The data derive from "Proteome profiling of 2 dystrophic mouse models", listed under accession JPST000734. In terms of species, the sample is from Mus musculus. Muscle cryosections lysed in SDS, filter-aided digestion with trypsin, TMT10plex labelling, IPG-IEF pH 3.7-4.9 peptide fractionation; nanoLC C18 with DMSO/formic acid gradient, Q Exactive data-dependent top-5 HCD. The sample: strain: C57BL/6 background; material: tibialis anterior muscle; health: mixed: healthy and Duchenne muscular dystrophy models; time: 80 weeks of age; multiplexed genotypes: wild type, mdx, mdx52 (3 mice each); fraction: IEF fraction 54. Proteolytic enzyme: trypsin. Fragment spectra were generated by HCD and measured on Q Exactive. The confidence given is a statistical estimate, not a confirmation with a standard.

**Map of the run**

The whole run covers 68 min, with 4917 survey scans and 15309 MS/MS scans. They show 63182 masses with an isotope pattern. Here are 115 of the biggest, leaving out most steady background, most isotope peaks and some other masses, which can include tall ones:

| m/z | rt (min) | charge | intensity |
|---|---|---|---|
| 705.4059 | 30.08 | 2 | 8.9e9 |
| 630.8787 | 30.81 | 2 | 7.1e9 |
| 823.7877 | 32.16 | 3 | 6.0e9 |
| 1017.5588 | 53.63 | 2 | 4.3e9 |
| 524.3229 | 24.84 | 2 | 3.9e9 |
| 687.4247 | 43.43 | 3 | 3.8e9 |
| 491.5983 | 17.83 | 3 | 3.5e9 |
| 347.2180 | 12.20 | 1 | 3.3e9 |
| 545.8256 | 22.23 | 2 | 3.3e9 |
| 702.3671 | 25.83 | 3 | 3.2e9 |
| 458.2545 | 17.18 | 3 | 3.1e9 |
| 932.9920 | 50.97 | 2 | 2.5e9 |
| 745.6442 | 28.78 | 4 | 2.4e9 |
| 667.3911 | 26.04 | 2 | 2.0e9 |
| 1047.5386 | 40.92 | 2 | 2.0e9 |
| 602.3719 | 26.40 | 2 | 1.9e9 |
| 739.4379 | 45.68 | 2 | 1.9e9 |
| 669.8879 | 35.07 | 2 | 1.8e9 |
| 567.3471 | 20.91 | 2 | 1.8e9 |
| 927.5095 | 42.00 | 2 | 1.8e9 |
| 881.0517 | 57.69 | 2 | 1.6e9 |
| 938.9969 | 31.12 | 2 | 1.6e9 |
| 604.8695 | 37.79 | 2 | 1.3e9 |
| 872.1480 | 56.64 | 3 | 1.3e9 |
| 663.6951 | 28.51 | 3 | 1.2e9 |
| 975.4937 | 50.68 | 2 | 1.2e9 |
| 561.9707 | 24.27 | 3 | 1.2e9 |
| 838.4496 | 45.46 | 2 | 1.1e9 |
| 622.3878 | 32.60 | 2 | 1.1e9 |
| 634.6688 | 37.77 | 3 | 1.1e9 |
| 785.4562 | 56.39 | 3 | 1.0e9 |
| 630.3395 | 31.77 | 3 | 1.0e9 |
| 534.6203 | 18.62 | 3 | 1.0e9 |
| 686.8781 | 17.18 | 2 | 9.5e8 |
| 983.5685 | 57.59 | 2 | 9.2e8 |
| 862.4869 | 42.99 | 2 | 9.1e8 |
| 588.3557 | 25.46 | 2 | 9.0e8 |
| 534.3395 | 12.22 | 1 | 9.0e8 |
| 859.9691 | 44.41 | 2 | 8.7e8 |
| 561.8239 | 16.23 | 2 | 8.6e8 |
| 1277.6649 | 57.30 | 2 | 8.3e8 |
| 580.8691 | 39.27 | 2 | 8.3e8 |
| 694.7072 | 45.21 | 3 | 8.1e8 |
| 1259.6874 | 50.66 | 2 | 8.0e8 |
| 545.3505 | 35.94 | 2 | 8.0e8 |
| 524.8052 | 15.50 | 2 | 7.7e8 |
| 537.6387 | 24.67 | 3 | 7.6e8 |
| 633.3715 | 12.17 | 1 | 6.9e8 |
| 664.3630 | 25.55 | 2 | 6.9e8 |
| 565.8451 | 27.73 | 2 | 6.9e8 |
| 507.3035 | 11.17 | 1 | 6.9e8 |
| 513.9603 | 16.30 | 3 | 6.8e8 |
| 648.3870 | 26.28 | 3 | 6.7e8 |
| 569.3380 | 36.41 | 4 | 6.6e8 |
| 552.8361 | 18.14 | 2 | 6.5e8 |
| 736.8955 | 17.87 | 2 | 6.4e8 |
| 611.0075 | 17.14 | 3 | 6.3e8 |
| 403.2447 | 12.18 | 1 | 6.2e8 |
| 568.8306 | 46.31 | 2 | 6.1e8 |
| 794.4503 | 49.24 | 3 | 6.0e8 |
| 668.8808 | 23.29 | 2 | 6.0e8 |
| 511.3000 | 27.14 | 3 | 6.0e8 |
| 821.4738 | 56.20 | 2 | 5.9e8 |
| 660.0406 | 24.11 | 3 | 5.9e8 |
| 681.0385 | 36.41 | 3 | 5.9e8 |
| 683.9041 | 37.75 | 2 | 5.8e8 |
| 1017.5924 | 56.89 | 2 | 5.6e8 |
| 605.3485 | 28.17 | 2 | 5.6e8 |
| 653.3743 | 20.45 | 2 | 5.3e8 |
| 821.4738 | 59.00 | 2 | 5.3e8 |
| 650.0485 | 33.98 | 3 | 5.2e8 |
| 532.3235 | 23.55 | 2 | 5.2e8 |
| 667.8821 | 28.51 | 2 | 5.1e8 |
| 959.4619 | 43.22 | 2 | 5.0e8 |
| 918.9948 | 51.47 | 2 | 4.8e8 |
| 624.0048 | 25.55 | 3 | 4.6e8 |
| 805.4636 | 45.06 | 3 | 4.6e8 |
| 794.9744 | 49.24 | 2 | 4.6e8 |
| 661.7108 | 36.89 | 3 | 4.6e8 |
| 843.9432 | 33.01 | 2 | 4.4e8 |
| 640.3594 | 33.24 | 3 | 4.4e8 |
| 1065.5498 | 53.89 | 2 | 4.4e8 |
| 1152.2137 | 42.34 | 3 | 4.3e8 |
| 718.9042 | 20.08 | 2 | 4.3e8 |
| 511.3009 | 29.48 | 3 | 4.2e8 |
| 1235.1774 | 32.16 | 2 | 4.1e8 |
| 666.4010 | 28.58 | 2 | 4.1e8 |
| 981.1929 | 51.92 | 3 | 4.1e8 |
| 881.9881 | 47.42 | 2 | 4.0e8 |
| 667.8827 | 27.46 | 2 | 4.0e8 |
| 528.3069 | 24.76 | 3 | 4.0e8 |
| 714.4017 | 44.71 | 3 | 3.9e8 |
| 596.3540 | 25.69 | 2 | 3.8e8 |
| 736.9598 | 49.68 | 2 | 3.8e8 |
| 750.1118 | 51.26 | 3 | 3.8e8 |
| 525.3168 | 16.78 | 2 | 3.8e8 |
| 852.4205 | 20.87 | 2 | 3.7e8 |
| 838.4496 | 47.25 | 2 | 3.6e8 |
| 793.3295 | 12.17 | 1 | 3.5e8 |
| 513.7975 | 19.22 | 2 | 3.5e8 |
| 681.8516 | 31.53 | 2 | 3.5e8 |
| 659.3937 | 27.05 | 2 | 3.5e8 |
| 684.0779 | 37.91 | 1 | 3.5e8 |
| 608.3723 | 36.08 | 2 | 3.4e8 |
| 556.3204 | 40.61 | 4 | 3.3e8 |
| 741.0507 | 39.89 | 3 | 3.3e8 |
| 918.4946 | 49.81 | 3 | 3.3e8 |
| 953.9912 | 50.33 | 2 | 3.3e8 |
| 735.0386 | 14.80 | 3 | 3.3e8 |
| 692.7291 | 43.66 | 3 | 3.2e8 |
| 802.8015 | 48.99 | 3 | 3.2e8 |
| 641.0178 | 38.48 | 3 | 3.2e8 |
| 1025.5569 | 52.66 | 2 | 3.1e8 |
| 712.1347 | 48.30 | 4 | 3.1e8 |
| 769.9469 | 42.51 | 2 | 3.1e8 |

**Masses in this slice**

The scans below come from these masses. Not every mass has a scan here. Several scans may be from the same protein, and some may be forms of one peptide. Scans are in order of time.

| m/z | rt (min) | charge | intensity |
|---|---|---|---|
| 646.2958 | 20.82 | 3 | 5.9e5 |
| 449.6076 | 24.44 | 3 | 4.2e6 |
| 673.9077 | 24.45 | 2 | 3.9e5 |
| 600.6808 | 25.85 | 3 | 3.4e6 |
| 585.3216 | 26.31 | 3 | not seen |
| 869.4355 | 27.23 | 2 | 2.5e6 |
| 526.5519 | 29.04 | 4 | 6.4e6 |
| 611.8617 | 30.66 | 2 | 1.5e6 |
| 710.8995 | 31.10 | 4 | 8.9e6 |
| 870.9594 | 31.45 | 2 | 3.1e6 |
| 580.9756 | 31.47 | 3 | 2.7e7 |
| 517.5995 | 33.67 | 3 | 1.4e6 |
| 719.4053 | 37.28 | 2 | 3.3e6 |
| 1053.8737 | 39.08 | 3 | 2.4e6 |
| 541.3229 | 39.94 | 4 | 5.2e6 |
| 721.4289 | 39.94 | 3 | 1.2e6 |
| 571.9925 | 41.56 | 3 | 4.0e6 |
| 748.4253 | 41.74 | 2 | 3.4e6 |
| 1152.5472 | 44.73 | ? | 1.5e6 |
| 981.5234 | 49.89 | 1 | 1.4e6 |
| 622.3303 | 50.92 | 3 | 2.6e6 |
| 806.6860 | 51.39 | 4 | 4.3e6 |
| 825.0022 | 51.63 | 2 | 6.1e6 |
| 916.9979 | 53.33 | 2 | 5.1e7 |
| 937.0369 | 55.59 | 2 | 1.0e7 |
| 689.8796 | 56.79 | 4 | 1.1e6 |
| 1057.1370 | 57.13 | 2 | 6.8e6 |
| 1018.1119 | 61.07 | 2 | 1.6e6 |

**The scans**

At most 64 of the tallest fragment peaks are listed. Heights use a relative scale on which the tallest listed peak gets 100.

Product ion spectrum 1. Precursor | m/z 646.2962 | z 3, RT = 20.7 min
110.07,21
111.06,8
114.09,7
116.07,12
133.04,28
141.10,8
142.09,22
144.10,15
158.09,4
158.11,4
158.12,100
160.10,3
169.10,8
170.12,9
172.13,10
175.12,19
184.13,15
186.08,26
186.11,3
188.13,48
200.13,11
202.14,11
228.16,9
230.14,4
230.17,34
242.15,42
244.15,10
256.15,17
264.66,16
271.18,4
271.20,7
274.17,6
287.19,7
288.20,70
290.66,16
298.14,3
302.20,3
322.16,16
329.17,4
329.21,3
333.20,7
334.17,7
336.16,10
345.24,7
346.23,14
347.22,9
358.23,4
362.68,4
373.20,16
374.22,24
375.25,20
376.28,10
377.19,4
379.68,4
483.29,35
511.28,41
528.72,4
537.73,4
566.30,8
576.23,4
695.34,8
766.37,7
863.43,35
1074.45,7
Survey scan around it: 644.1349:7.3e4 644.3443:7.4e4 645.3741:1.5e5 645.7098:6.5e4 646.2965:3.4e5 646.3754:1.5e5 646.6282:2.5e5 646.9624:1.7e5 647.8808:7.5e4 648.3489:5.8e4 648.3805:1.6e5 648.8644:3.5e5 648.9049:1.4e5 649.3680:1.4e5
Assignments:
mz,ion
175.12,y1 +R
288.20,y2 +L
566.30,y4 +YN[Deamidated]
695.34,y5 +E
766.37,y6 +A
863.43,y7 +P
287.19,b1 +[TMT6plex]-G
374.22,b2 +S
511.28,b3 +H
256.15,b3(2+)
336.16,b4(2+) +C[Carbamidomethyl]
379.68,b5(2+) +S
1074.45,b9
537.73,b9(2+)
158.09,y1-NH3
271.18,y2-NH3
528.72,b9-H2O(2+)
346.23,a2
483.29,a3
298.14,int. PAE
576.23,int. PAEYN[Deamidated]
110.07,imm H
133.04,imm C(cam)
230.17,cleaved tag
Proposed sequence: [TMT6plex]-GSHC[Carbamidomethyl]SGSGDPAEYN[Deamidated]LR
Probability: 99%
From: Prelamin-A/C (Lmna, P48678)

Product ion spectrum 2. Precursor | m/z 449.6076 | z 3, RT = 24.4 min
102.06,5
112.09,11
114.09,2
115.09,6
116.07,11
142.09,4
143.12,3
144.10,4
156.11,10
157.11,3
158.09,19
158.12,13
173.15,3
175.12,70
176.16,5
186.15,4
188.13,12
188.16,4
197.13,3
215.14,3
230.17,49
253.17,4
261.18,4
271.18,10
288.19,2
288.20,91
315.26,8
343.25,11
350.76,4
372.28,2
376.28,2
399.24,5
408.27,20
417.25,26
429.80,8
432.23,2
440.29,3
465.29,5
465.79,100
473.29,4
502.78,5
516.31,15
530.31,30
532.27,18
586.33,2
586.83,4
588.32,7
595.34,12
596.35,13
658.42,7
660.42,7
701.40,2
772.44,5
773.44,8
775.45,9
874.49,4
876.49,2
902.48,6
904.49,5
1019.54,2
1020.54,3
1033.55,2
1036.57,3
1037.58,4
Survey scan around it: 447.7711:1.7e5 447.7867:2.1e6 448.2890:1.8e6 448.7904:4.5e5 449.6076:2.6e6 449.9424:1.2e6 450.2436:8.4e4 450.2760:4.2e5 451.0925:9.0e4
Assignments:
mz,ion
175.12,y1 +R
288.20,y2 +I
417.25,y3 +E
532.27,y4 +D
502.78,y6(2+) +K[TMT6plex]D
343.25,b1 +[TMT6plex]-I
350.76,b2(2+) +K[TMT6plex]
408.27,b3(2+) +D
465.79,b4(2+) +D
530.31,b5(2+) +E
157.11,y1-H2O
158.09,y1-NH3
271.18,y2-NH3
399.24,y3-H2O
315.26,a1
473.29,int. K[TMT6plex]D
588.32,int. K[TMT6plex]DD
102.06,imm E
112.09,imm R-NH3
230.17,cleaved tag
Proposed sequence: [TMT6plex]-IK[TMT6plex]DDEIR
Probability: 85%
Other possibilities: other (prob. 15%)
From: Mechanosensitive cation channel TMEM63B (Tmem63b, Q3TWI9)

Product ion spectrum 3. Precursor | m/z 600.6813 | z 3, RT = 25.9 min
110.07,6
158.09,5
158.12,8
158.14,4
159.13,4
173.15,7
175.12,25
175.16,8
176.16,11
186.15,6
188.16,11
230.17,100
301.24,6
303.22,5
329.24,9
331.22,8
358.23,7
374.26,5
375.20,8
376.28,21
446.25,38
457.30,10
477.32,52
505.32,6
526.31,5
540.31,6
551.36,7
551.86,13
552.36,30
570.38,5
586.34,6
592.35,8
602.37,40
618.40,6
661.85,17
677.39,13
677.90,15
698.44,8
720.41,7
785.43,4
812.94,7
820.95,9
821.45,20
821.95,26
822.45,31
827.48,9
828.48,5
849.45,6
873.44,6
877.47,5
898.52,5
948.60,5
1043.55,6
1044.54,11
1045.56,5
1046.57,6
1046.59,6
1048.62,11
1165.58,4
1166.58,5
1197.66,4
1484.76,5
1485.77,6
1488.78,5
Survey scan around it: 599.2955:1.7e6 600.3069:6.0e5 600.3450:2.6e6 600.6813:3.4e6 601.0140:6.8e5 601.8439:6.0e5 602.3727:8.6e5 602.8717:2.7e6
Assignments:
mz,ion
376.28,y1 +K[TMT6plex]
477.32,y2 +T
592.35,y3 +D
720.41,y4 +Q
849.45,y5 +E
677.39,y7(2+) +FK[TMT6plex]
331.22,b1 +[TMT6plex]-T
446.25,b2 +D
540.31,b5(2+) +FK[TMT6plex]E
661.85,b7(2+) +QD
303.22,a1
230.17,cleaved tag
677.90,y7(2+) 13C
Proposed sequence: [TMT6plex]-TDFK[TMT6plex]EQDTK[TMT6plex] via the M+1 peak
Probability: 99%
From: E3 ubiquitin-protein ligase listerin (Ltn1, Q6A009)

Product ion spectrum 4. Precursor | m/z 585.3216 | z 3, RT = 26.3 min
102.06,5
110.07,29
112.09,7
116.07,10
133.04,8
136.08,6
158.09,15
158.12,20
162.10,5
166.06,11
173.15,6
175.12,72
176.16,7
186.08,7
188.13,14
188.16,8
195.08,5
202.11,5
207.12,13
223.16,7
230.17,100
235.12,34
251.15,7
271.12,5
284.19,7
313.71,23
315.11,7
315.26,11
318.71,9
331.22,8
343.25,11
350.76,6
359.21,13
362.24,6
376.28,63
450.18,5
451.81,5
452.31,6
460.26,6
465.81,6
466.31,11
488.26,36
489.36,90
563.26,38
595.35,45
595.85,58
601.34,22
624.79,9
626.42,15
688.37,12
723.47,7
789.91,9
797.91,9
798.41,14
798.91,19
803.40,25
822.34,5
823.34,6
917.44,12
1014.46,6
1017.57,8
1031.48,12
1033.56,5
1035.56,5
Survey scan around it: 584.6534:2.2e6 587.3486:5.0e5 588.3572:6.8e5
Assignments:
mz,ion
376.28,y1 +K[TMT6plex]
489.36,y2 +L
626.42,y3 +H
313.71,y3(2+)
723.47,y4 +P
362.24,y4(2+)
359.21,b1 +[TMT6plex]-E
488.26,b2 +E
601.34,b3 +I
688.37,b4 +S
803.40,b5 +D
917.44,b6 +N
1031.48,b7 +N
1014.46,b7-NH3
624.79,b9-NH3(2+)
331.22,a1
460.26,a2
102.06,imm E
110.07,imm H
230.17,cleaved tag
Proposed sequence: [TMT6plex]-EEISDNNPHLK[TMT6plex]
Probability: 99%
From: GrpE protein homolog (Grpel1, Q3UTB8)

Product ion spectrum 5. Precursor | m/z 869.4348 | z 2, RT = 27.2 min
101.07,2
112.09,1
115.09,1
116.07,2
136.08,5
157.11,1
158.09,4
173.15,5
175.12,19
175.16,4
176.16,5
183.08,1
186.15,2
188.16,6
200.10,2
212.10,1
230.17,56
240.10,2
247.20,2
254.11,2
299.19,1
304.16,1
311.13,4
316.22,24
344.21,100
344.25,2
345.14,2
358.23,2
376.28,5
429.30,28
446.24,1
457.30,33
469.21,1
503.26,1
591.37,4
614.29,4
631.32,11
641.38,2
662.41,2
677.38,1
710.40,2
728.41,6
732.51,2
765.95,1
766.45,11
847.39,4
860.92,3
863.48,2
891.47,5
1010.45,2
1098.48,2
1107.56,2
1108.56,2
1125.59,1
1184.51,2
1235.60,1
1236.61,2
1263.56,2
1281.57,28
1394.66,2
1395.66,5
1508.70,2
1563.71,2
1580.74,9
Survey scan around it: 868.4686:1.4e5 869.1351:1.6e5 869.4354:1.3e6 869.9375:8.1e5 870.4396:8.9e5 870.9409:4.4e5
Assignments:
mz,ion
175.12,y1 +R
304.16,y2 +E
503.26,y4 +AQ
631.32,y5 +Q
847.39,y7 +SE
1010.45,y8 +Y
1184.51,y10 +SS
1281.57,y11 +P
1394.66,y12 +L
344.21,b1 +[TMT6plex]-N
457.30,b2 +L
641.38,b4 +PS
728.41,b5 +S
891.47,b6 +Y
1107.56,b8 +SE
1235.60,b9 +Q
157.11,y1-H2O
158.09,y1-NH3
614.29,y5-NH3
1263.56,y11-H2O
710.40,b5-H2O
316.22,a1
429.30,a2
863.48,a6
860.92,prec-NH3(2+)
200.10,int. QA
345.14,int. SEQ
101.07,imm Q
112.09,imm R-NH3
136.08,imm Y
230.17,cleaved tag
1108.56,b8 13C
1236.61,b9 13C
Proposed sequence: [TMT6plex]-NLPSSYSEQAQER
Probability: 99%
From: RIKEN cDNA 9330159F19 gene (9330159F19Rik, D3Z623)

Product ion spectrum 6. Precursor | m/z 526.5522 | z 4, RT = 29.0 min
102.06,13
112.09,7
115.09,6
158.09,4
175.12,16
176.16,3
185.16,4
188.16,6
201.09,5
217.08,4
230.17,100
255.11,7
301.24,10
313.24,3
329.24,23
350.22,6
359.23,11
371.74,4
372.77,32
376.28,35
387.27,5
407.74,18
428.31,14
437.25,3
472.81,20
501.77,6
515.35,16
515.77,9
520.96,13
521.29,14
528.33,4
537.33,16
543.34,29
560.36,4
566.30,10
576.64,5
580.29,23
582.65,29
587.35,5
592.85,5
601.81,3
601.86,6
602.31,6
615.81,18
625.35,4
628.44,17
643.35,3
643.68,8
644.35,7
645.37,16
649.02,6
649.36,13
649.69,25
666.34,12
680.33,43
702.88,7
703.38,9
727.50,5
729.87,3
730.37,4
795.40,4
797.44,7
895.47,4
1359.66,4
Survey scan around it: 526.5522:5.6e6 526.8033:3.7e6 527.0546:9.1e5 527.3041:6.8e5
Assignments:
mz,ion
376.28,y1 +K[TMT6plex]
372.77,y4(2+) +VIR
472.81,y6(2+) +AE
537.33,y7(2+) +E
601.86,y8(2+) +E
645.37,y9(2+) +S
702.88,y10(2+) +D
520.96,y11(3+) +R
329.24,b1 +[TMT6plex]-V
428.31,b2 +V
543.34,b3 +D
350.22,b4(2+) +R
407.74,b5(2+) +D
515.77,b7(2+) +SE
580.29,b8(2+) +E
615.81,b9(2+) +A
1359.66,b10 +E
680.33,b10(2+)
729.87,b11(2+) +V
576.64,b13(3+) +IR
515.35,y2-NH3
628.44,y3-NH3
727.50,y4-NH3
528.33,y7-H2O(2+)
592.85,y8-H2O(2+)
797.44,b5-NH3
301.24,a1
201.09,int. EA
217.08,int. SE
102.06,imm E
112.09,imm R-NH3
230.17,cleaved tag
521.29,y11(3+) 13C
703.38,y10(2+) 13C
730.37,b11(2+) 13C
Proposed sequence: [TMT6plex]-VVDRDSEEAEVIRK[TMT6plex]
Probability: 99%
From: Poly [ADP-ribose] polymerase 1 (Parp1, P11103)

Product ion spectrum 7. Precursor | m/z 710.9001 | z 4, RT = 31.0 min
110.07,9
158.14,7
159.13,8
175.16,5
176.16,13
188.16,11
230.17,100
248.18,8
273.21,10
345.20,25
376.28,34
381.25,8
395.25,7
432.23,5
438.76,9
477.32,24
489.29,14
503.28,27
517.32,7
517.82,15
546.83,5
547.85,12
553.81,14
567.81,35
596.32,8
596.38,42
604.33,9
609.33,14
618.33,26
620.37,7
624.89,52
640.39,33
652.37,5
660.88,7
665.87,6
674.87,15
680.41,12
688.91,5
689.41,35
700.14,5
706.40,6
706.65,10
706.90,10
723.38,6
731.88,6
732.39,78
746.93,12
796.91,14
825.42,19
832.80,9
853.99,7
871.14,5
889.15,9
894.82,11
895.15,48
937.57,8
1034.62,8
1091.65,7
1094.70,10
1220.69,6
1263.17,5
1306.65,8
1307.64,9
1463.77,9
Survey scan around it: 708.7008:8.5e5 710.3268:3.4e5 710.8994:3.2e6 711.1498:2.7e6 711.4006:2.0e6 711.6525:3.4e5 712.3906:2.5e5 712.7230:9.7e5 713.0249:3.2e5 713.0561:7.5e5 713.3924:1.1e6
Assignments:
mz,ion
376.28,y1 +K[TMT6plex]
477.32,y2 +T
640.39,y3 +Y
1094.70,y5 +PK[TMT6plex]
547.85,y5(2+)
596.38,y6(2+) +P
624.89,y7(2+) +G
689.41,y8(2+) +E
746.93,y9(2+) +D
853.99,y11(2+) +TL
832.80,y16(3+)
345.20,b1 +[TMT6plex]-D
432.23,b2 +S
395.25,b3(2+) +K[TMT6plex]
438.76,b4(2+) +S
503.28,b5(2+) +E
567.81,b6(2+) +E
618.33,b7(2+) +T
674.87,b8(2+) +L
1463.77,b9 +D
732.39,b9(2+)
796.91,b10(2+) +E
825.42,b11(2+) +G
680.41,y8-H2O(2+)
609.33,b7-H2O(2+)
665.87,b8-H2O(2+)
723.38,b9-H2O(2+)
706.40,prec-H2O(4+)
706.65,prec-NH3(4+)
230.17,cleaved tag
706.90,prec-NH3(4+) 13C
Proposed sequence: [TMT6plex]-DSK[TMT6plex]SEETLDEGPPK[TMT6plex]YTK[TMT6plex]
Probability: 99%
From: Peptidyl-prolyl cis-trans isomerase FKBP3 (Fkbp3, Q62446)

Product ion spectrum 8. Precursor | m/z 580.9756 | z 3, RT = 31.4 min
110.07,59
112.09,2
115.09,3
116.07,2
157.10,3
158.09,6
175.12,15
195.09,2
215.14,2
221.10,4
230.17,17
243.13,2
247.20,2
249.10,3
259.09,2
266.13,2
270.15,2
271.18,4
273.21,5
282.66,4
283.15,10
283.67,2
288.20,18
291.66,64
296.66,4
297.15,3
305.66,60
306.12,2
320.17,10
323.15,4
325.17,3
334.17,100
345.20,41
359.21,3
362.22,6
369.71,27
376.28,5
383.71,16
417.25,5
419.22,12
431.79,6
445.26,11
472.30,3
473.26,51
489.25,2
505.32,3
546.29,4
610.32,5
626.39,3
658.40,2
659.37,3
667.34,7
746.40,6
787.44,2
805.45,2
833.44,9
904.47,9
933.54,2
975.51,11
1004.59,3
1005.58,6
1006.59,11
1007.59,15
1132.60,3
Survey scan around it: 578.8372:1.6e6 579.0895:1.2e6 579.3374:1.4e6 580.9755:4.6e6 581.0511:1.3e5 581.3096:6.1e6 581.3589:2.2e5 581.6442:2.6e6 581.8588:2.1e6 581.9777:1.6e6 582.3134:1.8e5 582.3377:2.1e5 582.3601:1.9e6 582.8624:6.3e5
Assignments:
mz,ion
175.12,y1 +R
288.20,y2 +L
417.25,y3 +E
546.29,y4 +E
659.37,y5 +L
746.40,y6 +S
833.44,y7 +S
904.47,y8 +A
975.51,y9 +A
345.20,b1 +[TMT6plex]-D
473.26,b2 +Q
610.32,b3 +H
305.66,b3(2+)
667.34,b4 +G
334.17,b4(2+)
383.71,b5(2+) +V
419.22,b6(2+) +A
158.09,y1-NH3
271.18,y2-NH3
296.66,b3-H2O(2+)
297.15,b3-NH3(2+)
325.17,b4-H2O(2+)
489.25,b8-H2O(2+)
445.26,a2
157.10,int. GV
195.09,int. HG
215.14,int. LE-CO
243.13,int. LE
259.09,int. EE
266.13,int. QH
323.15,int. QHG
110.07,imm H
112.09,imm R-NH3
230.17,cleaved tag
Proposed sequence: [TMT6plex]-DQHGVAASSLEELR
Probability: 99%
From: DNA fragmentation factor subunit alpha (Dffa, O54786)

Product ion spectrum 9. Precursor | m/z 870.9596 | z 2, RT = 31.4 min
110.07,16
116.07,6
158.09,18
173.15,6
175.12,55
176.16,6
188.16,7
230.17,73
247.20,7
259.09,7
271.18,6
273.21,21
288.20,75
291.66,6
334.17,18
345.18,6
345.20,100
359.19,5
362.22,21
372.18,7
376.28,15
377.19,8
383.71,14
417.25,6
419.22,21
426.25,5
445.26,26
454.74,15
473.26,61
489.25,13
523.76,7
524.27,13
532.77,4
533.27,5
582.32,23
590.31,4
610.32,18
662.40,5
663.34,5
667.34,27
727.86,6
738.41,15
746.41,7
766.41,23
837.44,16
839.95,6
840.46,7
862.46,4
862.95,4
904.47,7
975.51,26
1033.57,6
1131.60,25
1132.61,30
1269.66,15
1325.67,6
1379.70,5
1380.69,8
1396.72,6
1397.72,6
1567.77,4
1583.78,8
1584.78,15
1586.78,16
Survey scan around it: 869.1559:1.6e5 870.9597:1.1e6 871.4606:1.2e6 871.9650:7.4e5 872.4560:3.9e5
Same neutral mass as scan 8, at another charge and at about the same time. The peaks in common include that scan's b3, b4, y1, y2, y3, y6, y8 and y9.
Assignments:
mz,ion
175.12,y1 +R
288.20,y2 +L
417.25,y3 +E
746.41,y6 +SLE
904.47,y8 +AS
975.51,y9 +A
1131.60,y11 +GV
1396.72,y13 +QH
345.20,b1 +[TMT6plex]-D
473.26,b2 +Q
610.32,b3 +H
667.34,b4 +G
766.41,b5 +V
837.44,b6 +A
454.74,b7(2+) +A
158.09,y1-NH3
271.18,y2-NH3
1379.70,y13-NH3
489.25,b8-H2O(2+)
532.77,b9-H2O(2+)
445.26,a2
582.32,a3
738.41,a5
259.09,int. EE
359.19,int. ASSL
372.18,int. LEE
110.07,imm H
230.17,cleaved tag
533.27,b9-H2O(2+) 13C
1132.61,y11 13C
1397.72,y13 13C
Proposed sequence: [TMT6plex]-DQHGVAASSLEELR
Probability: 99%
From: DNA fragmentation factor subunit alpha (Dffa, O54786)

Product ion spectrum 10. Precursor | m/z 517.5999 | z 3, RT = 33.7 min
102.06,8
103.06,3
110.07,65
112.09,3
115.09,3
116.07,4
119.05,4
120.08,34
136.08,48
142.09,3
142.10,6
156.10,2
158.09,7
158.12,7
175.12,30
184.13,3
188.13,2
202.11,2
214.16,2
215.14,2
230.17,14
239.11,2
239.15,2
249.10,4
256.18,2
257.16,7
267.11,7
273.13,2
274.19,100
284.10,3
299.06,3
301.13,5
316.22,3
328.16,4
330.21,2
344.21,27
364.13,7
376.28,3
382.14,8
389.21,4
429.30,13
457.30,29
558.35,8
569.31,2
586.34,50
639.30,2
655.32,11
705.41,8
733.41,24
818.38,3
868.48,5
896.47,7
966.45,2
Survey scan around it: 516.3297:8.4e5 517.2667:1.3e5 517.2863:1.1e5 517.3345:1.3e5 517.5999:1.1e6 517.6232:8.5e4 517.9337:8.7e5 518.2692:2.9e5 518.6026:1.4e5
Assignments:
mz,ion
175.12,y1 +R
274.19,y2 +V
389.21,y3 +D
655.32,y5 +HE
328.16,y5(2+)
818.38,y6 +Y
344.21,b1 +[TMT6plex]-N
457.30,b2 +L
586.34,b3 +E
733.41,b4 +F
896.47,b5 +Y
639.30,b8(2+) +HED
158.09,y1-NH3
256.18,y2-H2O
257.16,y2-NH3
569.31,b3-NH3
316.22,a1
429.30,a2
558.35,a3
705.41,a4
868.48,a5
239.11,int. HE-CO
249.10,int. HE-H2O
267.11,int. HE
273.13,int. YH-CO
301.13,int. YH
364.13,int. HED-H2O
382.14,int. HED
102.06,imm E
110.07,imm H
112.09,imm R-NH3
120.08,imm F
136.08,imm Y
230.17,cleaved tag
Proposed sequence: [TMT6plex]-NLEFYHEDVR
Probability: 99%
From: Sickle tail protein (Skt, A2AQ25)

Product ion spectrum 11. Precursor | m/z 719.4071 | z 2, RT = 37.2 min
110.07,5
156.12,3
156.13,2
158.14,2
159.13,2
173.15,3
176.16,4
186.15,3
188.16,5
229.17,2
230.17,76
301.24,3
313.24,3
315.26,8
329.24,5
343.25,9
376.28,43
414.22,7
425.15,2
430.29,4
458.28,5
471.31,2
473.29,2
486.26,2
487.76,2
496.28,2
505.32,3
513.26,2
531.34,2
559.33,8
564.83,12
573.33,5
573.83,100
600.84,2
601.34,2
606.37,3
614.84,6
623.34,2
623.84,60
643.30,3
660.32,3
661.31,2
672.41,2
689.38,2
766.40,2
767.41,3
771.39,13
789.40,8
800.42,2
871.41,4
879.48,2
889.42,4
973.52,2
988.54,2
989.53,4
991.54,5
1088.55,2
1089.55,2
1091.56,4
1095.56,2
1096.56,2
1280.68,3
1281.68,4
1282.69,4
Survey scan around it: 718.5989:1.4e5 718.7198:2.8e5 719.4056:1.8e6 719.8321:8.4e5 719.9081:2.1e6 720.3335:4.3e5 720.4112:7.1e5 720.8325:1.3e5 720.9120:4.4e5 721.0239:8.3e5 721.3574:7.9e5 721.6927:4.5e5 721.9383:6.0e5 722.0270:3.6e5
Assignments:
mz,ion
376.28,y1 +K[TMT6plex]
505.32,y2 +E
606.37,y3 +T
766.40,y4 +C[Carbamidomethyl]
879.48,y5 +I
1095.56,y7 +SE
343.25,b1 +[TMT6plex]-L
430.29,b2 +S
559.33,b3 +E
672.41,b4 +I
315.26,a1
531.34,a3
230.17,cleaved tag
1096.56,y7 13C
Proposed sequence: [TMT6plex]-LSEIC[Carbamidomethyl]TEK[TMT6plex]
Probability: 99%
From: E3 ubiquitin-protein ligase listerin (Ltn1, Q6A009)

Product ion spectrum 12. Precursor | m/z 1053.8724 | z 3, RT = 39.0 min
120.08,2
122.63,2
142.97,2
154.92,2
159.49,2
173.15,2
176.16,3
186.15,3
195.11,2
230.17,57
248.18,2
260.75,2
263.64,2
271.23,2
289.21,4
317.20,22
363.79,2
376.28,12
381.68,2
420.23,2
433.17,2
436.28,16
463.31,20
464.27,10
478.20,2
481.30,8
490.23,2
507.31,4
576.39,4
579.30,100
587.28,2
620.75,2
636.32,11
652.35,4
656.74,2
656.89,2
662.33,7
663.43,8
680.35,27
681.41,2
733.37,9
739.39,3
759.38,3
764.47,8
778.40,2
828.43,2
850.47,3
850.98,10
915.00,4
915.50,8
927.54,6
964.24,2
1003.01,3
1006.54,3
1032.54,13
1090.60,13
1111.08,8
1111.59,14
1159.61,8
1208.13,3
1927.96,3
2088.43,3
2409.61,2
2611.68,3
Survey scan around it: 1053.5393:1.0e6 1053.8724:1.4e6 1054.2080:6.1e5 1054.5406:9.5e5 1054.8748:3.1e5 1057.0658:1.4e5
Assignments:
mz,ion
376.28,y1 +K[TMT6plex]
463.31,y2 +S
576.39,y3 +I
663.43,y4 +S
764.47,y5 +T
927.54,y6 +Y
1090.60,y7 +Y
850.47,y10(2+) +K[TMT6plex]HN[Deamidated]
915.00,y11(2+) +E
317.20,b1 +[TMT6plex]-S
464.27,b2 +F
579.30,b3 +D
680.35,b4 +T
662.33,b4-H2O
759.38,b5-H2O
289.21,a1
436.28,a2
652.35,a4
195.11,int. PP
739.39,int. DEK[TMT6plex]H
120.08,imm F
230.17,cleaved tag
850.98,y10(2+) 13C
915.50,y11(2+) 13C
Proposed sequence: [TMT6plex]-SFDTPPPPM[Oxidation]DEK[TMT6plex]HN[Deamidated]YYTSISK[TMT6plex] via the M+1 peak
Probability: 90%
From: Phosphoglycerate mutase 2 (Pgam2, O70250)

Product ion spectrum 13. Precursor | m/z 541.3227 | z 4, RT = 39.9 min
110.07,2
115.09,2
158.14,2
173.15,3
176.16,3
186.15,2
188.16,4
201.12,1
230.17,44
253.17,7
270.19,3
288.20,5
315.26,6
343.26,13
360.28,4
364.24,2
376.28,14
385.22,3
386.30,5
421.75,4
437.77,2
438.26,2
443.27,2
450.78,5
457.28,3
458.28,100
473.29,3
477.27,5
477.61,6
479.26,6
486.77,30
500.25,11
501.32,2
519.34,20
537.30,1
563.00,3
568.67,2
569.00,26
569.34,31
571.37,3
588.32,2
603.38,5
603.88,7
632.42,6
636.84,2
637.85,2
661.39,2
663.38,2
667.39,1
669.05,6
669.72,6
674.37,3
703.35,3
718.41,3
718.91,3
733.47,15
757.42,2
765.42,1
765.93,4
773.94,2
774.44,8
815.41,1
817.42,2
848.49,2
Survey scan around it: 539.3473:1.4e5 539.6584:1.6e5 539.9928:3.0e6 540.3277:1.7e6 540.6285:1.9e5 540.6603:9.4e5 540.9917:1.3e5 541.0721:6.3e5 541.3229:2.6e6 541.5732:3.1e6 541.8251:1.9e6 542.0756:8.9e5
Assignments:
mz,ion
376.28,y1 +K[TMT6plex]
519.34,y2 +E[Methyl]
632.42,y3 +I
733.47,y4 +T
848.49,y5 +D
603.38,y6(2+) +K[TMT6plex]
718.41,y8(2+) +DD
569.00,y10(3+) +LR
343.26,b1 +[TMT6plex]-L
458.28,b2 +D
571.37,b3 +L
364.24,b4(2+) +R
421.75,b5(2+) +D
479.26,b6(2+) +D
477.27,b8(3+) +K[TMT6plex]D
765.93,b9(2+) +T
501.32,y2-H2O
757.42,b9-NH3(2+)
315.26,a1
270.19,int. LR
385.22,int. DLR
473.29,int. DK[TMT6plex]
500.25,int. DLRD
588.32,int. DDK[TMT6plex]
703.35,int. DDK[TMT6plex]D
230.17,cleaved tag
477.61,b8(3+) 13C
569.34,y10(3+) 13C
603.88,y6(2+) 13C
718.91,y8(2+) 13C
Proposed sequence: [TMT6plex]-LDLRDDK[TMT6plex]DTIE[Methyl]K[TMT6plex]
Probability: 90%
From: Ras-related C3 botulinum toxin substrate 1 (Rac1, P63001) (or a close relative)

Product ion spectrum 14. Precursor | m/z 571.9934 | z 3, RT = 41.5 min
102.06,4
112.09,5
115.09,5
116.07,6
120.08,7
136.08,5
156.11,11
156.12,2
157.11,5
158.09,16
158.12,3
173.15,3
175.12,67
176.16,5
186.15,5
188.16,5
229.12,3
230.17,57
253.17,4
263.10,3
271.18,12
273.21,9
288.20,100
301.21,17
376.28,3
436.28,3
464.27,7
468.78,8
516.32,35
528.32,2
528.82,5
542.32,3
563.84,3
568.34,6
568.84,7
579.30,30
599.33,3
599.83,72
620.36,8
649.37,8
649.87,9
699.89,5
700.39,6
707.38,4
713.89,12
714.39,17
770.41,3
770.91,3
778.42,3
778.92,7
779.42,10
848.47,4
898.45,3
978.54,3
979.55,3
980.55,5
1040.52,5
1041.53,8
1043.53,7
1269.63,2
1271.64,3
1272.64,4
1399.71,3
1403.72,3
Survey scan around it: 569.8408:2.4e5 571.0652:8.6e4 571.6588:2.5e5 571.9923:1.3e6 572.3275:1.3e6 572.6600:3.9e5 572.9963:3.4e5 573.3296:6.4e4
Assignments:
mz,ion
175.12,y1 +R
288.20,y2 +I
516.32,y4 +VE
778.42,y6 +FD
568.34,y7(2+) +K[TMT6plex]
707.38,y9(2+) +YD
301.21,b1 +[TMT6plex]-A
464.27,b2 +Y
579.30,b3 +D
468.78,b4(2+) +K[TMT6plex]
542.32,b5(2+) +F
599.83,b6(2+) +D
649.37,b7(2+) +V
713.89,b8(2+) +E
157.11,y1-H2O
158.09,y1-NH3
271.18,y2-NH3
273.21,a1
436.28,a2
229.12,int. VE
263.10,int. FD
620.36,int. DK[TMT6plex]F
102.06,imm E
112.09,imm R-NH3
120.08,imm F
136.08,imm Y
230.17,cleaved tag
568.84,y7(2+) 13C
649.87,b7(2+) 13C
714.39,b8(2+) 13C
Proposed sequence: [TMT6plex]-AYDK[TMT6plex]FDVEIR
Probability: 99%
From: Intermembrane lipid transfer protein VPS13C (Vps13c, Q8BX70)

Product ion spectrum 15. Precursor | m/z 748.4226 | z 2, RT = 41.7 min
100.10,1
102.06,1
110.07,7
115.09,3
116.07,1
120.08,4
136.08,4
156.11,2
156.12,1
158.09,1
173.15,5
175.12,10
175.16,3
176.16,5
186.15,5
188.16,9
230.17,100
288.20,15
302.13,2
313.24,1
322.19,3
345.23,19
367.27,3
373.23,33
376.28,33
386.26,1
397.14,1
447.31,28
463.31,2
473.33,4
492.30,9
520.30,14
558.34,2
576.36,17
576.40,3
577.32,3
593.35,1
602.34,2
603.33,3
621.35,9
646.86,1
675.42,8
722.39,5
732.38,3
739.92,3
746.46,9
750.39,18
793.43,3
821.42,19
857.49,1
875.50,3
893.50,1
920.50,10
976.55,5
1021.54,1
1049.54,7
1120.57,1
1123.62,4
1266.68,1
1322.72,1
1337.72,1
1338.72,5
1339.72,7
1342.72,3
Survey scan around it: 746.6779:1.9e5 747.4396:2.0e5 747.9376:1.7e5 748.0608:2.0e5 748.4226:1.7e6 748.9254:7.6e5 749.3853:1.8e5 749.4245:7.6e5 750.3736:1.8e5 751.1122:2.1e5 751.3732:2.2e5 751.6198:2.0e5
Assignments:
mz,ion
376.28,y1 +K[TMT6plex]
447.31,y2 +A
576.36,y3 +E
675.42,y4 +V
746.46,y5 +A
875.50,y6 +E
976.55,y7 +T
1123.62,y8 +F
373.23,b1 +[TMT6plex]-E[Methyl]
520.30,b2 +F
621.35,b3 +T
750.39,b4 +E
821.42,b5 +A
920.50,b6 +V
1049.54,b7 +E
1120.57,b8 +A
558.34,y3-H2O
857.49,y6-H2O
603.33,b3-H2O
732.38,b4-H2O
345.23,a1
492.30,a2
593.35,a3
722.39,a4
793.43,a5
1021.54,a7
302.13,int. TEA
102.06,imm E
120.08,imm F
230.17,cleaved tag
Proposed sequence: [TMT6plex]-E[Methyl]FTEAVEAK[TMT6plex]
Probability: 90%
From: Prohibitin 1 (Phb1, P67778)

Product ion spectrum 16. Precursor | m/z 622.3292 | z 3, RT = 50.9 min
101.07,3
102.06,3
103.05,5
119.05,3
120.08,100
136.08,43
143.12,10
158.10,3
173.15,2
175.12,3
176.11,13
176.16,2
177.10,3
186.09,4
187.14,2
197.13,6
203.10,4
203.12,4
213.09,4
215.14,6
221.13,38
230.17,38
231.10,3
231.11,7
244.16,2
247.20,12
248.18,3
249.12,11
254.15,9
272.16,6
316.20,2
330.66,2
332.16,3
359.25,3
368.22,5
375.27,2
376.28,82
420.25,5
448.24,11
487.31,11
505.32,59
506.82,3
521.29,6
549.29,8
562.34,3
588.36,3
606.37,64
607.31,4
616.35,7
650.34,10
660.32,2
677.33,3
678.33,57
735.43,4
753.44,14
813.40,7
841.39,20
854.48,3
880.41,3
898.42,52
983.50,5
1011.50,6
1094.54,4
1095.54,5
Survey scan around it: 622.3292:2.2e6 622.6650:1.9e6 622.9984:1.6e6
Assignments:
mz,ion
376.28,y1 +K[TMT6plex]
505.32,y2 +E
606.37,y3 +T
753.44,y4 +F
854.48,y5 +T
448.24,b1 +[TMT6plex]-W[Dioxidation]
549.29,b2 +T
678.33,b3 +E
841.39,b4 +Y
898.42,b5 +G
1011.50,b6 +L
359.25,y1-NH3
487.31,y2-H2O
244.16,y2-H2O(2+)
588.36,y3-H2O
735.43,y4-H2O
368.22,y4-H2O(2+)
660.32,b3-H2O
880.41,b5-H2O
1094.54,b7-H2O
420.25,a1
521.29,a2
650.34,a3
813.40,a4
983.50,a6
187.14,int. LT-CO
197.13,int. LT-H2O
203.10,int. TE-CO
213.09,int. TE-H2O
215.14,int. LT
221.13,int. TF-CO
231.10,int. TE
231.11,int. TF-H2O
249.12,int. TF
254.15,int. GLT-H2O
272.16,int. GLT
102.06,imm E
120.08,imm F
136.08,imm Y
230.17,cleaved tag
1095.54,b7-H2O 13C
Proposed sequence: [TMT6plex]-W[Dioxidation]TEYGLTFTEK[TMT6plex]
Probability: 90%
From: Non-selective voltage-gated ion channel VDAC1 (Vdac1, Q60932)

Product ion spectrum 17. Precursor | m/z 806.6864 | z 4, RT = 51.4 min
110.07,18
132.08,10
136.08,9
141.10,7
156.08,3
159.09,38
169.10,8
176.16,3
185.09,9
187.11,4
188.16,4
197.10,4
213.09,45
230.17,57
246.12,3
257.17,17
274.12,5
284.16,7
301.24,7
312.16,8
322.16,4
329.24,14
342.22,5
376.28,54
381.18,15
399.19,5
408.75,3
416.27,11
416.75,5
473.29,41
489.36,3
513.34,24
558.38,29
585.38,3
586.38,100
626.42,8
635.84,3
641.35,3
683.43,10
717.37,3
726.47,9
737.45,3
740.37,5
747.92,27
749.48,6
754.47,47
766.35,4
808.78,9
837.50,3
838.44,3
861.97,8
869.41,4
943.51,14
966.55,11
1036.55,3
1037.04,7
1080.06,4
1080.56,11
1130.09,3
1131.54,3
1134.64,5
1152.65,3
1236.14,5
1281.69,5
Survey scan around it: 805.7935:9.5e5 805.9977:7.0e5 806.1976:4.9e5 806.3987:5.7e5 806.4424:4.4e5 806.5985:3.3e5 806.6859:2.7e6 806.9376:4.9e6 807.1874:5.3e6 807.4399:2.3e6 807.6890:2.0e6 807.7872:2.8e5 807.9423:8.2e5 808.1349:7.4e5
Assignments:
mz,ion
376.28,y1 +K[TMT6plex]
513.34,y2 +H
257.17,y2(2+)
626.42,y3 +L
1281.69,y9
641.35,y9(2+)
747.92,y11(2+) +GR
861.97,y13(2+) +LN[Deamidated]
943.51,y14(2+) +Y
1036.55,y15(2+) +W
1080.06,y16(2+) +S
329.24,b1 +[TMT6plex]-V
416.27,b2 +S
473.29,b3 +G
586.38,b4 +L
683.43,b5 +P
754.47,b6 +A
966.55,b8 +PD
1152.65,b10 +VS
737.45,y4-H2O
1134.64,b10-H2O
301.24,a1
558.38,a4
726.47,a6
141.10,int. PA-CO
169.10,int. PA
185.09,int. PD-CO
187.11,int. VS
213.09,int. PD
246.12,int. SW-CO
274.12,int. SW
312.16,int. PDV
381.18,int. PAPD
399.19,int. PDVS
110.07,imm H
136.08,imm Y
159.09,imm W
230.17,cleaved tag
1037.04,y15(2+) 13C
1080.56,y16(2+) 13C
Proposed sequence: [TMT6plex]-VSGLPAPDVSWYLN[Deamidated]GRPVQSDELHK[TMT6plex]
Probability: 98%
From: Myotilin (Myot, Q9JIF9)

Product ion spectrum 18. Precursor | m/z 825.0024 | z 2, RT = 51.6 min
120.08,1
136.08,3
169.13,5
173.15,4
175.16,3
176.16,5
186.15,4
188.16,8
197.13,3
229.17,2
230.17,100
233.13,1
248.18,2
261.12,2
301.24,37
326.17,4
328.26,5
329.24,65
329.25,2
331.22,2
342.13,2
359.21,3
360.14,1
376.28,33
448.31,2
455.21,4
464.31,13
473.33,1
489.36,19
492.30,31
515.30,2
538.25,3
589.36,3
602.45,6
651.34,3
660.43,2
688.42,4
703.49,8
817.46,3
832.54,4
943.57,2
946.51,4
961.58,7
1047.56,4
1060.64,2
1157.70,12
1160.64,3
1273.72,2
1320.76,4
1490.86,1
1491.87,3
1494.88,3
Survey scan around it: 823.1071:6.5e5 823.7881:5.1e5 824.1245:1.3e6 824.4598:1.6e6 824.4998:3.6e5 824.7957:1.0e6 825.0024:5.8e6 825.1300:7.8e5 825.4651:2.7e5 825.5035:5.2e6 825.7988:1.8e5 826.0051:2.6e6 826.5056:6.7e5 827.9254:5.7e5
Assignments:
mz,ion
376.28,y1 +K[TMT6plex]
489.36,y2 +L
602.45,y3 +L
703.49,y4 +T
832.54,y5 +E
961.58,y6 +E
1060.64,y7 +V
1157.70,y8 +P
1320.76,y9 +Y
329.24,b1 +[TMT6plex]-V
492.30,b2 +Y
589.36,b3 +P
688.42,b4 +V
817.46,b5 +E
946.51,b6 +E
1047.56,b7 +T
1160.64,b8 +L
1273.72,b9 +L
943.57,y6-H2O
301.24,a1
464.31,a2
660.43,a4
169.13,int. PV-CO
197.13,int. PV
233.13,int. YP-CO
261.12,int. YP
326.17,int. PVE
342.13,int. EET-H2O
360.14,int. EET
455.21,int. PVEE
136.08,imm Y
230.17,cleaved tag
Proposed sequence: [TMT6plex]-VYPVEETLLK[TMT6plex]
Probability: 99%
From: La ribonucleoprotein 1B (Larp1b, F6U5V1)

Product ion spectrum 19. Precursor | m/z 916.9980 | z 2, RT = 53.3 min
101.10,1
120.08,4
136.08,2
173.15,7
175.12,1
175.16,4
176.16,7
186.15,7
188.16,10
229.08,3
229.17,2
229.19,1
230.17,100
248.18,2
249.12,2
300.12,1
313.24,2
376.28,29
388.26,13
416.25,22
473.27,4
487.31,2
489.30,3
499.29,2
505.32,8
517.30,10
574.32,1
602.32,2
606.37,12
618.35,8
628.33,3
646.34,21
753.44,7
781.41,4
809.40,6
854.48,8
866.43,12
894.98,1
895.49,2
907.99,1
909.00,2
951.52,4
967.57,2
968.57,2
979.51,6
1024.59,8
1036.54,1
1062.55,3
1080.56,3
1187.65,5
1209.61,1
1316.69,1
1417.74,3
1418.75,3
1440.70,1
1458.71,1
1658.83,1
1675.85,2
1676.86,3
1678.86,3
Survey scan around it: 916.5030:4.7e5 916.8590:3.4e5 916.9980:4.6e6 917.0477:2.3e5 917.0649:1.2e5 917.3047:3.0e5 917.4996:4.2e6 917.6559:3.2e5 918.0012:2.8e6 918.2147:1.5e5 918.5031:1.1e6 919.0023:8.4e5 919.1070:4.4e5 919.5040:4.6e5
Compared with scan 16, the neutral mass is about 31.98 Da lighter. Recurring here: scan 16's y1, y2, y3, y4 and y5. Moved by the same mass: that scan's b1 to 416.25, b2 to 517.30, b3 to 646.34, b4 to 809.40, b5 to 866.43.
Assignments:
mz,ion
376.28,y1 +K[TMT6plex]
505.32,y2 +E
606.37,y3 +T
753.44,y4 +F
854.48,y5 +T
967.57,y6 +L
1024.59,y7 +G
1187.65,y8 +Y
1316.69,y9 +E
1417.74,y10 +T
416.25,b1 +[TMT6plex]-W
517.30,b2 +T
646.34,b3 +E
809.40,b4 +Y
866.43,b5 +G
979.51,b6 +L
1080.56,b7 +T
487.31,y2-H2O
499.29,b2-H2O
628.33,b3-H2O
1062.55,b7-H2O
1209.61,b8-H2O
388.26,a1
489.30,a2
618.35,a3
781.41,a4
951.52,a6
907.99,prec-H2O(2+)
249.12,int. TF
120.08,imm F
136.08,imm Y
230.17,cleaved tag
968.57,y6 13C
1418.75,y10 13C
Proposed sequence: [TMT6plex]-WTEYGLTFTEK[TMT6plex]
Probability: 99%
From: Non-selective voltage-gated ion channel VDAC1 (Vdac1, Q60932)

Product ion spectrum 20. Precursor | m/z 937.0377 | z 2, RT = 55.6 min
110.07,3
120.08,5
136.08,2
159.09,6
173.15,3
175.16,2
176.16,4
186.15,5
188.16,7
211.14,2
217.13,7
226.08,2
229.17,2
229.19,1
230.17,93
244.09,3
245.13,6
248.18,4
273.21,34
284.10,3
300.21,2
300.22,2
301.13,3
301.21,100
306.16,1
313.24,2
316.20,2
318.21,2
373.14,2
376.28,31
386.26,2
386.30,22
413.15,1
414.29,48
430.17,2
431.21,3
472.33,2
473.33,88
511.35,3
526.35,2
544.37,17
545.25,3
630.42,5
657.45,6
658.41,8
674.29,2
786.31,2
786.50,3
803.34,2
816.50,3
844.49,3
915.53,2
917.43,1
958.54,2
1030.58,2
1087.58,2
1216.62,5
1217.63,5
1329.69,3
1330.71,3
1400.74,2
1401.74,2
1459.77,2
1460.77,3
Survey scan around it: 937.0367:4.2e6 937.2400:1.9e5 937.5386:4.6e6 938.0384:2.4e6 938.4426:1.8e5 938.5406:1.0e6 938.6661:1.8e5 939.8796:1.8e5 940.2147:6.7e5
Assignments:
mz,ion
376.28,y1 +K[TMT6plex]
473.33,y2 +P
544.37,y3 +A
657.45,y4 +I
786.50,y5 +E
915.53,y6 +E
1459.77,y10
301.21,b1 +[TMT6plex]-A
414.29,b2 +L
511.35,b3 +P
658.41,b4 +F
844.49,b5 +W
958.54,b6 +N
1087.58,b7 +E
1216.62,b8 +E
1329.69,b9 +I
1400.74,b10 +A
526.35,y3-H2O
273.21,a1
386.30,a2
630.42,a4
816.50,a5
211.14,int. LP
217.13,int. PF-CO
226.08,int. NE-H2O
244.09,int. NE
245.13,int. PF
301.13,int. WN
373.14,int. NEE
430.17,int. WNE
431.21,int. PFW
545.25,int. PFWN
674.29,int. PFWNE
803.34,int. PFWNEE
120.08,imm F
159.09,imm W
230.17,cleaved tag
1217.63,b8 13C
1401.74,b10 13C
1460.77,y10 13C
Proposed sequence: [TMT6plex]-ALPFWNEEIAPK[TMT6plex]
Probability: 99%
From: Phosphoglycerate mutase 2 (Pgam2, O70250)

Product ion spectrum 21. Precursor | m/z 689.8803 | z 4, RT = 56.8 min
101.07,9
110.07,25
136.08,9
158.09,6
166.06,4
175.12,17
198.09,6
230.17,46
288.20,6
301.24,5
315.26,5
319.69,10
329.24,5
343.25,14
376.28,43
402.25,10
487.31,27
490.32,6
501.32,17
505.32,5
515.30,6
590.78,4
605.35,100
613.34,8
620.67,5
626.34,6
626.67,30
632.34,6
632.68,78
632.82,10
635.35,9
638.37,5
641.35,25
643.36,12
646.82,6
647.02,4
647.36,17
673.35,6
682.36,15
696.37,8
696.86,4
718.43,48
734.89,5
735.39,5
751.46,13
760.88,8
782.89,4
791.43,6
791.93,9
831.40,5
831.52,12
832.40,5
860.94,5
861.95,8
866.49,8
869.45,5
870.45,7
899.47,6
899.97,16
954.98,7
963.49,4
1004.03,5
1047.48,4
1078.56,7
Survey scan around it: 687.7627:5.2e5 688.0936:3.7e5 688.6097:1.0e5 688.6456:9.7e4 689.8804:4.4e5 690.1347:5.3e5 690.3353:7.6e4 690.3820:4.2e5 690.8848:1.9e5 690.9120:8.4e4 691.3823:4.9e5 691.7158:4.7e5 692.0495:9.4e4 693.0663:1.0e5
Assignments:
mz,ion
175.12,y1 +R
288.20,y2 +I
402.25,y3 +N
501.32,y4 +V
638.37,y5 +H
319.69,y5(2+)
751.46,y6 +I
866.49,y7 +D
1078.56,y9 +PD
734.89,y12(2+) +YAR
791.43,y13(2+) +L
899.47,y15(2+) +SE
963.49,y16(2+) +Q
343.25,b1 +[TMT6plex]-L
490.32,b2 +F
605.35,b3 +D
718.43,b4 +L
831.52,b5 +I
158.09,y1-NH3
954.98,y16-NH3(2+)
315.26,a1
101.07,imm Q
110.07,imm H
136.08,imm Y
230.17,cleaved tag
735.39,y12(2+) 13C
791.93,y13(2+) 13C
Proposed sequence: [TMT6plex]-LFDLIQSELYARPDDIHVNIR
Probability: 99%
From: E3 SUMO-protein ligase RanBP2 (Ranbp2, Q9ERU9)

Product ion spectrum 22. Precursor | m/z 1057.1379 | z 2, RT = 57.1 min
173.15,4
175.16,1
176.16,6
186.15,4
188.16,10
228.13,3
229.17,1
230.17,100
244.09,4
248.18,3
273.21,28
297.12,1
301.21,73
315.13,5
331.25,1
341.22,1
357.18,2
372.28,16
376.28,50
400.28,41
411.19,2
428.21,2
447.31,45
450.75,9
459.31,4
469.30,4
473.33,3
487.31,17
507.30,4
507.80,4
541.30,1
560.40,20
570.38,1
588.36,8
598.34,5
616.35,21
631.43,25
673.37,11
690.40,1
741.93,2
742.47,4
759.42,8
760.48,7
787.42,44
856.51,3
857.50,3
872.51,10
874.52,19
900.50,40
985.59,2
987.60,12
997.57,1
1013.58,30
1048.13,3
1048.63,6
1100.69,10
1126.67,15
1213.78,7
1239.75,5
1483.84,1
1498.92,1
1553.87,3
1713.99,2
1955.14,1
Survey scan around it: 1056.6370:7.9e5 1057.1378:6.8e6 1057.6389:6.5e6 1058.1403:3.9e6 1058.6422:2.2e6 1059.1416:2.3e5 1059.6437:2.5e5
Assignments:
mz,ion
376.28,y1 +K[TMT6plex]
447.31,y2 +A
560.40,y3 +L
631.43,y4 +A
760.48,y5 +E
874.52,y6 +N
987.60,y7 +L
1100.69,y8 +L
1213.78,y9 +L
1713.99,y14
857.50,y14(2+)
301.21,b1 +[TMT6plex]-A
400.28,b2 +V
487.31,b3 +S
616.35,b4 +E
673.37,b5 +G
787.42,b6 +N
900.50,b7 +L
1013.58,b8 +L
1126.67,b9 +L
1239.75,b10 +L
1553.87,b13 +NEA
742.47,y5-H2O
856.51,y6-H2O
469.30,b3-H2O
598.34,b4-H2O
273.21,a1
372.28,a2
459.31,a3
588.36,a4
759.42,a6
872.51,a7
985.59,a8
1048.13,prec-H2O(2+)
1048.63,prec-NH3(2+)
228.13,int. NL
244.09,int. NE
297.12,int. NEA-H2O
315.13,int. NEA
341.22,int. NLL
357.18,int. LNE
428.21,int. LNEA
230.17,cleaved tag
Proposed sequence: [TMT6plex]-AVSEGNLLLLNEALAK[TMT6plex]
Probability: 99%
From: PCI domain-containing protein 2 (Pcid2, Q8BFV2)

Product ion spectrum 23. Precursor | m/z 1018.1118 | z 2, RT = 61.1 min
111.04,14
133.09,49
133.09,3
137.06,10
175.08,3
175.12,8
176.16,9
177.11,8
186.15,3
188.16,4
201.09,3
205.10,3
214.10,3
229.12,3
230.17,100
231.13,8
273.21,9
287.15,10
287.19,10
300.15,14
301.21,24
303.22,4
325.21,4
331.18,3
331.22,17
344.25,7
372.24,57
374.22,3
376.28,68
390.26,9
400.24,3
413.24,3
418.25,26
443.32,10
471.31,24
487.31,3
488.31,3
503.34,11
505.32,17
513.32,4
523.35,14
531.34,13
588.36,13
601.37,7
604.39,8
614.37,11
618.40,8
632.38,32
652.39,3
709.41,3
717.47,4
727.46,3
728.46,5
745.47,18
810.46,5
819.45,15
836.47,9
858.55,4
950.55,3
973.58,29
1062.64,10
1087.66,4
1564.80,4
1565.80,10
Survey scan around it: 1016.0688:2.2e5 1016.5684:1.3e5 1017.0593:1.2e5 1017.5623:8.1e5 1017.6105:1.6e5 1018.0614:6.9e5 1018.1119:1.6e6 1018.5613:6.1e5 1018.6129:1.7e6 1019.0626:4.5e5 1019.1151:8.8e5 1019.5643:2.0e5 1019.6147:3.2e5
Assignments:
mz,ion
376.28,y1 +K[TMT6plex]
505.32,y2 +E
618.40,y3 +L
836.47,y4 +W[Dioxidation]
1062.64,y6 +LI
331.22,b1 +[TMT6plex]-T
418.25,b2 +S
531.34,b3 +L
632.38,b4 +T
745.47,b5 +L
858.55,b6 +L
973.58,b7 +D
487.31,y2-H2O
819.45,y4-NH3
400.24,b2-H2O
513.32,b3-H2O
614.37,b4-H2O
727.46,b5-H2O
303.22,a1
390.26,a2
503.34,a3
604.39,a4
717.47,a5
230.17,cleaved tag
Proposed sequence: [TMT6plex]-TSLTLLDLIW[Dioxidation]LEK[TMT6plex]
Probability: 90%
From: NADH-ubiquinone oxidoreductase chain 5 (Mtnd5, P03921)

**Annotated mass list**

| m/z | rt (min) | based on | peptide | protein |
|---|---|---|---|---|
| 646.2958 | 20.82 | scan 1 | [TMT6plex]-GSHC[Carbamidomethyl]SGSGDPAEYN[Deamidated]LR | Lmna |
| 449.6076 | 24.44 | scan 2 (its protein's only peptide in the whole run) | [TMT6plex]-IK[TMT6plex]DDEIR | Tmem63b (rests on one peptide) |
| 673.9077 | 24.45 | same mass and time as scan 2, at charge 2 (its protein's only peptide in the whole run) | [TMT6plex]-IK[TMT6plex]DDEIR | Tmem63b (rests on one peptide) |
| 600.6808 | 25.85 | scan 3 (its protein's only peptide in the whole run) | [TMT6plex]-TDFK[TMT6plex]EQDTK[TMT6plex] via the M+1 peak | Ltn1 (rests on one peptide) |
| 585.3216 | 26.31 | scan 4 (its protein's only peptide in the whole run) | [TMT6plex]-EEISDNNPHLK[TMT6plex] | Grpel1 (rests on one peptide) |
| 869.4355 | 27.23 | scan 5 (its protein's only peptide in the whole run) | [TMT6plex]-NLPSSYSEQAQER | RIKEN cDNA 9330159F19 gene (D3Z623) (rests on one peptide) |
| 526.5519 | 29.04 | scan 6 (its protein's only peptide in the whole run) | [TMT6plex]-VVDRDSEEAEVIRK[TMT6plex] | Parp1 (rests on one peptide) |
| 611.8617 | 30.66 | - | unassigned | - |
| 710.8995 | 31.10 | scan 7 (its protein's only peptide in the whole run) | [TMT6plex]-DSK[TMT6plex]SEETLDEGPPK[TMT6plex]YTK[TMT6plex] | Fkbp3 (rests on one peptide) |
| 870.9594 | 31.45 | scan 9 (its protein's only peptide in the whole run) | [TMT6plex]-DQHGVAASSLEELR | Dffa (rests on one peptide) |
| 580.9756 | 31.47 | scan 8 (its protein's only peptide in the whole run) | [TMT6plex]-DQHGVAASSLEELR | Dffa (rests on one peptide) |
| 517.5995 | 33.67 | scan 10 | [TMT6plex]-NLEFYHEDVR | Skt |
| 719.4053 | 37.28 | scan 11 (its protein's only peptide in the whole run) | [TMT6plex]-LSEIC[Carbamidomethyl]TEK[TMT6plex] | Ltn1 (rests on one peptide) |
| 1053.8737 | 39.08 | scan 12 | [TMT6plex]-SFDTPPPPM[Oxidation]DEK[TMT6plex]HN[Deamidated]YYTSISK[TMT6plex] via the M+1 peak | Pgam2 |
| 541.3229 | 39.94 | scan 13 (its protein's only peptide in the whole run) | [TMT6plex]-LDLRDDK[TMT6plex]DTIE[Methyl]K[TMT6plex] | Rac1 (or a close relative) (rests on one peptide) |
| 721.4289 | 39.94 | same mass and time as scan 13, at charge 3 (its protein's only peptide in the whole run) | [TMT6plex]-LDLRDDK[TMT6plex]DTIE[Methyl]K[TMT6plex] | Rac1 (or a close relative) (rests on one peptide) |
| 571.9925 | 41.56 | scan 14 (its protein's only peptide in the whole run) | [TMT6plex]-AYDK[TMT6plex]FDVEIR | Vps13c (rests on one peptide) |
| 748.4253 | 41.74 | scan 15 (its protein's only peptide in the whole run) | [TMT6plex]-E[Methyl]FTEAVEAK[TMT6plex] | Phb1 (rests on one peptide) |
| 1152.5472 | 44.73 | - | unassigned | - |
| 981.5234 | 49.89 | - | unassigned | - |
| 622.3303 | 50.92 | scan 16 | [TMT6plex]-W[Dioxidation]TEYGLTFTEK[TMT6plex] | Vdac1 |
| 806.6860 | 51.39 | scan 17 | [TMT6plex]-VSGLPAPDVSWYLN[Deamidated]GRPVQSDELHK[TMT6plex] | Myot |
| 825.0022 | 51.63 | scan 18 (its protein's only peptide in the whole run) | [TMT6plex]-VYPVEETLLK[TMT6plex] | Larp1b (rests on one peptide) |
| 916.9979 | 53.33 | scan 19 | [TMT6plex]-WTEYGLTFTEK[TMT6plex] | Vdac1 |
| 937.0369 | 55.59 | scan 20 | [TMT6plex]-ALPFWNEEIAPK[TMT6plex] | Pgam2 |
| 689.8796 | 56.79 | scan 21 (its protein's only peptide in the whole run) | [TMT6plex]-LFDLIQSELYARPDDIHVNIR | Ranbp2 (rests on one peptide) |
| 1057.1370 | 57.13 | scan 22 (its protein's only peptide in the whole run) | [TMT6plex]-AVSEGNLLLLNEALAK[TMT6plex] | Pcid2 (rests on one peptide) |
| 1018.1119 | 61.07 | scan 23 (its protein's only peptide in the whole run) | [TMT6plex]-TSLTLLDLIW[Dioxidation]LEK[TMT6plex] | Mtnd5 (rests on one peptide) |

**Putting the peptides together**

- Scans 3 and 11: 2 peptides of E3 ubiquitin-protein ligase listerin (Ltn1, Q6A009). These scans cover residues 494-501 and 983-991 of its 1767 residues.
- Scans 12 and 20: 2 peptides of Phosphoglycerate mutase 2 (Pgam2, O70250). These scans cover residues 118-138 and 163-174 of its 253 residues.